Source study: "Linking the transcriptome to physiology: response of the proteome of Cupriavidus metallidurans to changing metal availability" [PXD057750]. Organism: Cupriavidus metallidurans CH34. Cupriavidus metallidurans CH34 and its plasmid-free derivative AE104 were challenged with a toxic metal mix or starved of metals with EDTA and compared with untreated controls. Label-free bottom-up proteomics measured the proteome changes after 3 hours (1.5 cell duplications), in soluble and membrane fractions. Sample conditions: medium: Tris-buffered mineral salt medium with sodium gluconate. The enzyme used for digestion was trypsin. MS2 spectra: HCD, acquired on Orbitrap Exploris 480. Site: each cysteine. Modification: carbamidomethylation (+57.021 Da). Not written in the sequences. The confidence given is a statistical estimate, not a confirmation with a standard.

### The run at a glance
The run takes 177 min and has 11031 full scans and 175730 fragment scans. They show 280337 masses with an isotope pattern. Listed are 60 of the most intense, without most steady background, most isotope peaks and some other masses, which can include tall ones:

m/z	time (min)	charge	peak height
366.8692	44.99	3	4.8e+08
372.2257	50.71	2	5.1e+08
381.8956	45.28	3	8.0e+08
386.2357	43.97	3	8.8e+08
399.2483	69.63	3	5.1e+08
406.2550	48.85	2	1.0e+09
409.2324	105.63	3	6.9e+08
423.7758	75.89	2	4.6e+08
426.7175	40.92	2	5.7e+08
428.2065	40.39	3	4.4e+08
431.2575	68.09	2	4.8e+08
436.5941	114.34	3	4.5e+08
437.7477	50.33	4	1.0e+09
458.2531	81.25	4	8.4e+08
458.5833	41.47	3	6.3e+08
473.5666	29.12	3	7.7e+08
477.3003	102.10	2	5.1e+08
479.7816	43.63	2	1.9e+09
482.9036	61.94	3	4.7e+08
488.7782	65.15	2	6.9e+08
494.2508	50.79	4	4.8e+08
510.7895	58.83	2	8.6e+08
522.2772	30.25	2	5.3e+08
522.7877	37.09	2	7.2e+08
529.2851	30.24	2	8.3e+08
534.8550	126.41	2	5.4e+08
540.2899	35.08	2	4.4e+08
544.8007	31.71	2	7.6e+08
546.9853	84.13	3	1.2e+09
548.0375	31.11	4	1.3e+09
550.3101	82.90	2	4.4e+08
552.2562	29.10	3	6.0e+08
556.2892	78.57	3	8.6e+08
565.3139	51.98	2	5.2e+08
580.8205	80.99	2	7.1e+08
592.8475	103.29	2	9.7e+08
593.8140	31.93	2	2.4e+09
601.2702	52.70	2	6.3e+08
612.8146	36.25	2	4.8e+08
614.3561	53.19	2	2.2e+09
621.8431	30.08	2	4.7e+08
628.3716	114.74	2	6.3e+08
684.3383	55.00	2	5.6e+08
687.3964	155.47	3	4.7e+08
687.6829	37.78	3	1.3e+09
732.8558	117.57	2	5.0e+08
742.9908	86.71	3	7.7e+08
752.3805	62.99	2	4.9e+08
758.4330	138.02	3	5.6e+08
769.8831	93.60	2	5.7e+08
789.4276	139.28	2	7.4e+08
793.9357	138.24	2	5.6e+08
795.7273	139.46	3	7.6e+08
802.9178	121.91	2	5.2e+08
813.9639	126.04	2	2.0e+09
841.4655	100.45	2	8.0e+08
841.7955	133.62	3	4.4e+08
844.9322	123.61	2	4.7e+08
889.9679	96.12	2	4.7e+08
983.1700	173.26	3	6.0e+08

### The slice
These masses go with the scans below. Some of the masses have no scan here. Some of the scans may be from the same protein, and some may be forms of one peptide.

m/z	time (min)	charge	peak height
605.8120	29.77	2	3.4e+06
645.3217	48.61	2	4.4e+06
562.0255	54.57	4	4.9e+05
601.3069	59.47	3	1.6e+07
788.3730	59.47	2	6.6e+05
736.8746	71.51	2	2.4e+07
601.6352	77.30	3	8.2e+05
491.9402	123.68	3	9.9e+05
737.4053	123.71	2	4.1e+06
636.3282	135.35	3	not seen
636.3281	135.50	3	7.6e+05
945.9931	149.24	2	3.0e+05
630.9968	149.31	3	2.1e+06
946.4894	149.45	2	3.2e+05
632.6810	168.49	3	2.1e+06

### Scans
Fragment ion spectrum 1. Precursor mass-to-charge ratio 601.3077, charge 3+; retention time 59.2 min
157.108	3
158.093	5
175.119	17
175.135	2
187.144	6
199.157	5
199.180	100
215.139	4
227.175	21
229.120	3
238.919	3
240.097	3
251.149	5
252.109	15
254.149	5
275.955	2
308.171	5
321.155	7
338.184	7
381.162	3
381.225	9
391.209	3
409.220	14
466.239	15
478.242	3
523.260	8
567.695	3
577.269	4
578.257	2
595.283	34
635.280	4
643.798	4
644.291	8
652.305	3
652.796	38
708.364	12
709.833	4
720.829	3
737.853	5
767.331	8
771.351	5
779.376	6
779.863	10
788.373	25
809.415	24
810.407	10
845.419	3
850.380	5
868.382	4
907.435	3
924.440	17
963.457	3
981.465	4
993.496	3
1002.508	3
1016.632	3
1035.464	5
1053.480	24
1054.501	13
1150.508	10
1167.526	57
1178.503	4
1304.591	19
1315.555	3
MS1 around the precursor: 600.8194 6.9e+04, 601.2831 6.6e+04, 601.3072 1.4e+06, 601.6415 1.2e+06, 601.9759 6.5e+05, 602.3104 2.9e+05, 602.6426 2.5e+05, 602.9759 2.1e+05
Likeliest peptide: LITGIHNEDTIEQYR, probability 0.99
Protein: Argininosuccinate synthase (argG, Q1LAP1)
What each peak is: 199.18: a2+; 1167.53: y9+; 652.80: y10++; 595.28: y4+; 788.37: y13++; 809.42: y6+; 1053.48: y8+; 227.18: b2+; 1304.59: y10+; 175.12: y1+; 924.44: y7+; 466.24: y3+; 252.11: int HN; 409.22: int TGIH; 708.36: y5+; 1150.51: y9-NH3+; 779.86: y13-NH3++; 338.18: y2+; 321.16: y2-NH3+; 187.14: int IT-CO; 737.85: y12++; 251.15: int IH; 308.17: int GIH; 1035.46: y8-H2O+; 158.09: y1-NH3+; 215.14: int IT; 643.80: y10-H2O++; 577.27: y4-H2O+; 993.50: b9+; 157.11: y1-H2O+; 578.26: y4-NH3+

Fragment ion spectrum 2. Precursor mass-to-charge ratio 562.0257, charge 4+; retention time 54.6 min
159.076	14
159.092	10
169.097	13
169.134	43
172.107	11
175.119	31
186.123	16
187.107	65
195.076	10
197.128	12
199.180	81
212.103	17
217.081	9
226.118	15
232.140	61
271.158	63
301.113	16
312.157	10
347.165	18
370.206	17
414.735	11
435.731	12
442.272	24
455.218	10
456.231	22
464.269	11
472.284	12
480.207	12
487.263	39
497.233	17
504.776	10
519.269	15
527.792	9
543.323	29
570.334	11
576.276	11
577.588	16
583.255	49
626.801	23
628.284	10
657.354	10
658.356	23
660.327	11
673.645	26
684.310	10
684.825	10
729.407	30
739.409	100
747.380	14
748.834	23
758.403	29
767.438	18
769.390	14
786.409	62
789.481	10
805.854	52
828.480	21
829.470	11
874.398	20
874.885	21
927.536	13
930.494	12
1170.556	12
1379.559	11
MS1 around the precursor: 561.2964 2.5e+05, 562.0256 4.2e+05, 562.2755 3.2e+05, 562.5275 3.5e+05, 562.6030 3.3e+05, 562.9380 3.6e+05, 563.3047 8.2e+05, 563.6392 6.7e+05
Likeliest peptide: LITGIHNEDTIEQYRDN[Deamidated]GR, probability 0.99
Protein: Argininosuccinate synthase (argG, Q1LAP1)
What each peak is: 199.18: a2+; 232.14: y2+; 805.85: y13++; 583.26: y14+++; 175.12: y1+; 673.65: y17+++; 626.80: y10++; 748.83: y12++; 874.40: y14++; 347.17: y3+; 660.33: b12-NH3++; 576.28: y9++; 455.22: y7++; 684.31: y11++

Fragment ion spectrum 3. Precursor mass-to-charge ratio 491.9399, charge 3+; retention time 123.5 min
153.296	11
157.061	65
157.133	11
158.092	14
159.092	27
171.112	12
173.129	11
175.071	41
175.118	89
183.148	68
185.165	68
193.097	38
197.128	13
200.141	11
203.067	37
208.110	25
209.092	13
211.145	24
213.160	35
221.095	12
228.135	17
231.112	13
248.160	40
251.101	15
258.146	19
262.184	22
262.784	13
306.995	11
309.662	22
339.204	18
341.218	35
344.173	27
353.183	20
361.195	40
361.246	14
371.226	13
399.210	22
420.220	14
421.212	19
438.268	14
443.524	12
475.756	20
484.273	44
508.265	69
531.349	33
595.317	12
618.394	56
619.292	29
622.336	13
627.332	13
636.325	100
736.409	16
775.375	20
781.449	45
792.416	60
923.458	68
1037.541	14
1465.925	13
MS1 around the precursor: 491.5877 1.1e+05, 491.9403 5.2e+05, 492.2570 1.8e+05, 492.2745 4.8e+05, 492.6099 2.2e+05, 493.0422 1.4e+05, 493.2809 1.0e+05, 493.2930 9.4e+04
Likeliest peptide: IVQPIMGVQFWR, probability 0.99
Protein: Argininosuccinate synthase (argG, Q1LAP1)
What each peak is: 636.33: y4+; 175.12: y1+; 508.27: y3+; 183.15: int PI-CO; 923.46: y7+; 185.17: a2+; 792.42: y6+; 361.20: y2+; 213.16: b2+; 341.22: b3+; 619.29: y4-NH3+; 159.09: imm. W; 344.17: y2-NH3+; 211.15: int PI; 339.20: int QPI; 228.14: int VQ; 158.09: y1-NH3+; 438.27: b4+; 200.14: int VQ-CO

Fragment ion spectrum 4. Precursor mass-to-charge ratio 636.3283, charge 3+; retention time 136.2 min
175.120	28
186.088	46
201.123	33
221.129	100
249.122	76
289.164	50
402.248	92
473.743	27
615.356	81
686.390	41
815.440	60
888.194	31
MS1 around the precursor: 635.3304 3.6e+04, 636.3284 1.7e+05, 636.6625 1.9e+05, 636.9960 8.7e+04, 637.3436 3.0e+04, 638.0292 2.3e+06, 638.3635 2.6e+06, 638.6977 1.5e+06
Likeliest peptide: TFANAVDLLM[Oxidation]EANVIGGR, probability 0.90
Protein: Argininosuccinate synthase (argG, Q1LAP1)
What each peak is: 221.13: a2+; 402.25: y4+; 615.36: y6+; 249.12: b2+; 815.44: y8+; 289.16: y3+; 186.09: int AN; 686.39: y7+; 175.12: y1+

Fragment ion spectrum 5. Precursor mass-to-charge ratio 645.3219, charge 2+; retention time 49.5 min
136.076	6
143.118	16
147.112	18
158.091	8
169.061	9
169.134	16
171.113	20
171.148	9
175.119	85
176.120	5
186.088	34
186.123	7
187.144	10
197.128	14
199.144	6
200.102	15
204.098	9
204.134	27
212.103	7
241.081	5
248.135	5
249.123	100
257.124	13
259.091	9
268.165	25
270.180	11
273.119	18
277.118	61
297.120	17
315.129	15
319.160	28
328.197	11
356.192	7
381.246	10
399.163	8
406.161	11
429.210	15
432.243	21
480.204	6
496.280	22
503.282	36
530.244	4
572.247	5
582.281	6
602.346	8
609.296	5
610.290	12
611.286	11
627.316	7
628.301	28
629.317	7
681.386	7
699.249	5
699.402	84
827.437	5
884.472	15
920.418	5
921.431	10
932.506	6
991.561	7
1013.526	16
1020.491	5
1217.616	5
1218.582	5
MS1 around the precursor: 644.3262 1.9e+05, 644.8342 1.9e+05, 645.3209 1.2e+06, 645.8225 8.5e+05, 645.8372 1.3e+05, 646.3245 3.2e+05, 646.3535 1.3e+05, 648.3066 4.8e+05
Likeliest peptide: FEEGQPVALN[Deamidated]GK, probability 0.99
Protein: Argininosuccinate synthase (argG, Q1LAP1)
What each peak is: 249.12: a2+; 699.40: y7+; 277.12: b2+; 503.28: y5+; 186.09: int GQ; 319.16: y3+; 204.13: y2+; 268.17: int PVA; 432.24: y4+; 171.11: int VA; 147.11: y1+; 297.12: int EGQ-H2O; 169.13: int PV-CO; 1013.53: y10+; 143.12: int VA-CO; 884.47: y9+; 315.13: int EGQ; 197.13: int PV; 406.16: b3+; 381.25: int PVAL; 259.09: int EE; 158.09: int GQ-CO; 602.35: y6+; 186.12: y2-H2O+; 241.08: int EE-H2O

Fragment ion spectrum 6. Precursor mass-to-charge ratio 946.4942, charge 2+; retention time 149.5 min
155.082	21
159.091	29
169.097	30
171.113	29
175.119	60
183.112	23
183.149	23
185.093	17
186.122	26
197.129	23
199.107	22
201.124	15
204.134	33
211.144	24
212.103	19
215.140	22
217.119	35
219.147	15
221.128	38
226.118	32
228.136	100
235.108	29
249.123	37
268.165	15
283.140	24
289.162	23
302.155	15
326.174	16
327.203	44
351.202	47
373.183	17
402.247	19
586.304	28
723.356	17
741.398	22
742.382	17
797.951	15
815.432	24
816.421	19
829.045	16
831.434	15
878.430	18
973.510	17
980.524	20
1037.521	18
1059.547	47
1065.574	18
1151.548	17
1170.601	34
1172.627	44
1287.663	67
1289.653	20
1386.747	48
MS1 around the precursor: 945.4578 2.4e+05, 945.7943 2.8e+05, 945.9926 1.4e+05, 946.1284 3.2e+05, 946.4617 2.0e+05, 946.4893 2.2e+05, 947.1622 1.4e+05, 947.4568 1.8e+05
Likeliest peptide: TFANAVDLLMEANVIGGR with an M+1 precursor, probability 0.99
Protein: Argininosuccinate synthase (argG, Q1LAP1)
What each peak is: 228.14: int IGG; 1287.66: y12+; 175.12: y1+; 1386.75: y13+; 1059.55: y10+; 1172.63: y11+; 327.20: int NVI; 221.13: a2+; 249.12: b2+; 586.30: b6-H2O+; 815.43: y8+; 289.16: y3+; 402.25: y4+; 302.16: b3-H2O+

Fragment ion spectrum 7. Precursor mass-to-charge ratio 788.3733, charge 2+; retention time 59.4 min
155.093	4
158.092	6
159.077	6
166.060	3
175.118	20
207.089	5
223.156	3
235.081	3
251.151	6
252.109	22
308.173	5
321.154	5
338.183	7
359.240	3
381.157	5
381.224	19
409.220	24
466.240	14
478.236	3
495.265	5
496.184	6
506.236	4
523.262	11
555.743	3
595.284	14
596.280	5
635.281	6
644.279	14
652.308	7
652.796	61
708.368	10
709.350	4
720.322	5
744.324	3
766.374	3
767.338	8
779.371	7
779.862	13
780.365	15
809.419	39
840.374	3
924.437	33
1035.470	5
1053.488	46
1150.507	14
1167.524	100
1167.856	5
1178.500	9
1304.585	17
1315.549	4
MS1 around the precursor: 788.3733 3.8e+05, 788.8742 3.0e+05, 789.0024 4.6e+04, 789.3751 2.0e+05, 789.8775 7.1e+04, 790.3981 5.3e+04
Compared with scan 1, this peptide measures about 226.17 Da lighter. The two peak together, so the shorter may have broken off the longer in the ion source. Shared peaks include scan 1's y4+, y5+, y6+, y7+, y8+, y9+, y10+ and y10++. Shifted by that mass: scan 1's b9+ to 767.34 (b7+ here).
Likeliest peptide: TGIHNEDTIEQYR, probability 0.99
Protein: Argininosuccinate synthase (argG, Q1LAP1)
What each peak is: 1167.52: y9+; 652.80: y10++; 1053.49: y8+; 809.42: y6+; 924.44: y7+; 409.22: b4+; 252.11: int HN; 175.12: y1+; 381.22: a4+; 1304.59: y10+; 780.37: prec-NH3++ isotope; 595.28: y4+; 1150.51: y9-NH3+; 466.24: y3+; 644.28: y10-NH3++; 779.86: prec-NH3++; 523.26: b5+; 708.37: y5+; 767.34: b7+; 652.31: b6+; 779.37: prec-H2O++; 338.18: y2+; 251.15: int IH; 158.09: y1-NH3+; 159.08: b2+; 635.28: b6-NH3+; 495.27: a5+; 321.15: y2-NH3+; 1035.47: y8-H2O+; 308.17: int GIH; 709.35: y11++; 506.24: b5-NH3+; 223.16: int IH-CO

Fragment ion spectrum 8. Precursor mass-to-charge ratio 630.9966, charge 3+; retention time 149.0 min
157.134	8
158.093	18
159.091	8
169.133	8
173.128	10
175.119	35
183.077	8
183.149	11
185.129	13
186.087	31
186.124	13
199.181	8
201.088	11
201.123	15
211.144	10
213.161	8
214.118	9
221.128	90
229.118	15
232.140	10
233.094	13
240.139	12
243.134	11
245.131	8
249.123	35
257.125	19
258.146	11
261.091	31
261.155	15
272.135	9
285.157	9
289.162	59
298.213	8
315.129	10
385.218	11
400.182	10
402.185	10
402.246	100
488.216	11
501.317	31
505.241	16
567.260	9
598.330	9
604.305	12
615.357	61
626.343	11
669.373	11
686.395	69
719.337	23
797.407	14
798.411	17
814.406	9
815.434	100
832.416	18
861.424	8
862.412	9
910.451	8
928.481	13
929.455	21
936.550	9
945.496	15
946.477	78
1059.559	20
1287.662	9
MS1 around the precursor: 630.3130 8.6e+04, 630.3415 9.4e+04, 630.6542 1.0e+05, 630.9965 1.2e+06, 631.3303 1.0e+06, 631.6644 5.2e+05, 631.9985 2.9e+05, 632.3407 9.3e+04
Against scan 4, this peptide measures about 16.00 Da lighter. The peaks in common include scan 4's b2+, y1+, y3+, y4+, y6+, y7+ and y8+.
Likeliest peptide: TFANAVDLLMEANVIGGR, probability 0.99
Protein: Argininosuccinate synthase (argG, Q1LAP1)
What each peak is: 402.25: y4+; 815.43: y8+; 221.13: a2+; 946.48: y9+; 686.40: y7+; 615.36: y6+; 289.16: y3+; 249.12: b2+; 175.12: y1+; 501.32: y5+; 261.09: int ME; 186.09: int AN; 719.34: b7+; 929.46: y9-NH3+; 1059.56: y10+; 257.13: int ANA; 832.42: b8+; 158.09: y1-NH3+; 798.41: y8-NH3+; 505.24: b5+; 201.12: int DL-CO; 229.12: int DL; 945.50: b9+; 233.09: int ME-CO; 928.48: b9-NH3+; 186.12: int NV-CO; 604.31: b6+; 488.22: b5-NH3+; 201.09: int EA; 669.37: y7-NH3+; 385.22: y4-NH3+; 400.18: int NAVD; 232.14: y2+; 315.13: int EAN; 598.33: y6-NH3+; 1287.66: y12+; 814.41: b8-H2O+; 272.14: y3-NH3+; 214.12: int NV; 285.16: int NAV; 213.16: int VI; 245.13: int LM; 183.08: int EA-H2O

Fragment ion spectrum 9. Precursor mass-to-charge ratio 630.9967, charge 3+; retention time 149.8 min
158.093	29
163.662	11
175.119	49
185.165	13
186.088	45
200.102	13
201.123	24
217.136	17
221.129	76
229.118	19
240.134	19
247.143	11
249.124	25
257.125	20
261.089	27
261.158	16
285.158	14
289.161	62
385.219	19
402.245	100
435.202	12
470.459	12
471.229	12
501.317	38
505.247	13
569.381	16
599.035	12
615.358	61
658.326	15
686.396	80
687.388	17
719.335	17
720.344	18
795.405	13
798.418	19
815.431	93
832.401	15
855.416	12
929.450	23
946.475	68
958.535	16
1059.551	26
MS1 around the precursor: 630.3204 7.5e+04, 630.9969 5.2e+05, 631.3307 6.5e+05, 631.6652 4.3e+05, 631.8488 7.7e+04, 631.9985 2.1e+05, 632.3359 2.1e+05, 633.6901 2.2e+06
Same precursor as scan 8. The peaks in common include scan 8's y3+, y4+, y5+, y6+, y7+, y8+, y9+ and y10+.
Likeliest peptide: TFANAVDLLMEANVIGGR, probability 0.99
Protein: Argininosuccinate synthase (argG, Q1LAP1)
What each peak is: 402.25: y4+; 815.43: y8+; 686.40: y7+; 221.13: a2+; 946.48: y9+; 289.16: y3+; 615.36: y6+; 175.12: y1+; 186.09: int AN; 501.32: y5+; 158.09: y1-NH3+; 261.09: int ME; 1059.55: y10+; 249.12: b2+; 201.12: int DL-CO; 929.45: y9-NH3+; 257.13: int ANA; 798.42: y8-NH3+; 229.12: int DL; 385.22: y4-NH3+; 719.34: b7+; 285.16: int NAV; 505.25: b5+

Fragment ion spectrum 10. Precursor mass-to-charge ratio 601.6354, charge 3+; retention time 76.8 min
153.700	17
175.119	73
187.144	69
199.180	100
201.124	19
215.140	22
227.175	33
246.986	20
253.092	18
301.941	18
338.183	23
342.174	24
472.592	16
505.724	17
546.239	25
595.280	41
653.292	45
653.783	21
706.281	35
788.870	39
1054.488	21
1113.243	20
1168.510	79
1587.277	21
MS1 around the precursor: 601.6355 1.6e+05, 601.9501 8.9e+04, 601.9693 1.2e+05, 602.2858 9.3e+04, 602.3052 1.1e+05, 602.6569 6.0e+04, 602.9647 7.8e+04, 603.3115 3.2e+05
Against scan 1, the neutral mass is about 0.98 Da heavier. The peaks in common include that scan's b2+, y1+, y2+ and y4+. Shifted by that mass, divided by the ion's charge: that scan's y9+ to 1168.51, y10++ to 653.29, y13++ to 788.87.
Likeliest peptide: LITGIHN[Deamidated]EDTIEQYR, probability 0.85; or something unlisted, probability 0.15
Protein: Argininosuccinate synthase (argG, Q1LAP1)
What each peak is: 199.18: a2+; 1168.51: y9+; 175.12: y1+; 187.14: int IT-CO; 653.29: y10++; 595.28: y4+; 788.87: y13++; 227.18: b2+; 338.18: y2+; 215.14: int IT; 253.09: int HN[Deamidated]

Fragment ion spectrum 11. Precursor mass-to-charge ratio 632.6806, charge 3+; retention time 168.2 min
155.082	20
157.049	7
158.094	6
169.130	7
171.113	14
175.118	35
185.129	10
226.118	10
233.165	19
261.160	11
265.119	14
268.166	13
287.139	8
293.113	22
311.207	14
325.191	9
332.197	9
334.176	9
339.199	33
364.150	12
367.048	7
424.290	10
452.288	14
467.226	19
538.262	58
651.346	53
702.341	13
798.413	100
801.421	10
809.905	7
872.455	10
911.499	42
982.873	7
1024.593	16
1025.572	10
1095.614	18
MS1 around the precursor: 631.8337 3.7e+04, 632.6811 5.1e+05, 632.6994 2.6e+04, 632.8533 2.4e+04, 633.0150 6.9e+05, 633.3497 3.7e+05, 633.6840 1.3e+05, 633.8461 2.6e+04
Likeliest peptide: GIYEAPGLALLFIAYER, probability 0.99
Protein: Argininosuccinate synthase (argG, Q1LAP1)
What each peak is: 798.41: y6+; 538.26: y4+; 651.35: y5+; 911.50: y7+; 175.12: y1+; 293.11: int YE; 155.08: int PG; 467.23: y3+; 233.17: int LF-CO; 1095.61: y9+; 1024.59: y8+; 265.12: int YE-CO; 171.11: b2+; 452.29: int PGLAL; 268.17: int PGL; 364.15: int YEA; 261.16: int LF; 872.46: b9+; 801.42: b8+; 185.13: int LA; 226.12: int APG; 334.18: b3+; 332.20: int FIA; 287.14: y2-NH3+; 158.09: y1-NH3+

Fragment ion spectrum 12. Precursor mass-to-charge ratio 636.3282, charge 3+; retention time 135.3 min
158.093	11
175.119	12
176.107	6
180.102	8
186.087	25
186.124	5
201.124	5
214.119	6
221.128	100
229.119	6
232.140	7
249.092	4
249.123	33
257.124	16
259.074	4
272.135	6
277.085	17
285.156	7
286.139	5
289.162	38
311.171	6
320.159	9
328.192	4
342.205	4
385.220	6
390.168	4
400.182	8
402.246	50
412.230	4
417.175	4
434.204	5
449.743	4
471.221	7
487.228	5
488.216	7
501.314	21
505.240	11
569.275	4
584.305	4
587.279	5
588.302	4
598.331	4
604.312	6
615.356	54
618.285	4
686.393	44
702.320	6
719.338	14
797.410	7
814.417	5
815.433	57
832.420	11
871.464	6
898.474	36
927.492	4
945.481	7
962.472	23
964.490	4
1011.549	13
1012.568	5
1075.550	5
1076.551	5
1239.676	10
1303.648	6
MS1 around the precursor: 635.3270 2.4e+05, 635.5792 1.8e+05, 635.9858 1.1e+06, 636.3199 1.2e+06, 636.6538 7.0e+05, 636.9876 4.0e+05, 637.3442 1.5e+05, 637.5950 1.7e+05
The same precursor as scan 4. The peaks in common include scan 4's b2+, y1+, y3+, y4+, y6+, y7+ and y8+.
Likeliest peptide: TFANAVDLLM[Oxidation]EANVIGGR, probability 0.99
Protein: Argininosuccinate synthase (argG, Q1LAP1)
What each peak is: 221.13: a2+; 815.43: y8+; 615.36: y6+; 402.25: y4+; 686.39: y7+; 289.16: y3+; 898.47: y9-CH4SO+; 249.12: b2+; 186.09: int AN; 962.47: y9+; 501.31: y5+; 277.09: int M[Oxidation]E; 257.12: int ANA; 719.34: b7+; 175.12: y1+; 158.09: y1-NH3+; 505.24: b5+; 832.42: b8+; 1239.68: y12-CH4SO+; 320.16: b3+; 400.18: int NAVD; 285.16: int NAV; 232.14: y2+; 488.22: b5-NH3+; 604.31: b6+; 272.14: y3-NH3+; 385.22: y4-NH3+; 214.12: int NV; 229.12: int DL; 487.23: b5-H2O+; 434.20: b4+; 1076.55: y10+ isotope; 1075.55: y10+; 201.12: int DL-CO; 186.12: int NV-CO; 286.14: int AVD; 587.28: b6-NH3+; 259.07: int M[Oxidation]E-H2O; 249.09: int M[Oxidation]E-CO; 598.33: y6-NH3+; 927.49: b9-H2O+; 390.17: int LM[Oxidation]E; 342.21: int DLL; 417.18: b4-NH3+

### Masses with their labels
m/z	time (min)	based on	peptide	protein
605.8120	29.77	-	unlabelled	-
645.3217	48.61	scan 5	FEEGQPVALN[Deamidated]GK	argG
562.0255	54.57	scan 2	LITGIHNEDTIEQYRDN[Deamidated]GR	argG
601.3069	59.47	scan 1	LITGIHNEDTIEQYR	argG
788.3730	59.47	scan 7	TGIHNEDTIEQYR	argG
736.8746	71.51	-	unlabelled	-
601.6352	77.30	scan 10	LITGIHN[Deamidated]EDTIEQYR	argG
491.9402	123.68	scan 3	IVQPIMGVQFWR	argG
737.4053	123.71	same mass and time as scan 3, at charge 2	IVQPIMGVQFWR	argG
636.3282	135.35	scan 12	TFANAVDLLM[Oxidation]EANVIGGR	argG
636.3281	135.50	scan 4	TFANAVDLLM[Oxidation]EANVIGGR	argG
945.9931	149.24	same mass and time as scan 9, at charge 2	TFANAVDLLMEANVIGGR	argG
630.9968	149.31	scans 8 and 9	TFANAVDLLMEANVIGGR	argG
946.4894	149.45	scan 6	TFANAVDLLMEANVIGGR with an M+1 precursor	argG
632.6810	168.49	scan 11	GIYEAPGLALLFIAYER	argG

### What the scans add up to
- Scans 1, 2, 3, 4, 5, 6, 7, 8, 9, 10, 11 and 12: 7 peptides of Argininosuccinate synthase (argG, Q1LAP1). These scans cover residues 216-227, 241-270 and 290-325 of its 441 residues.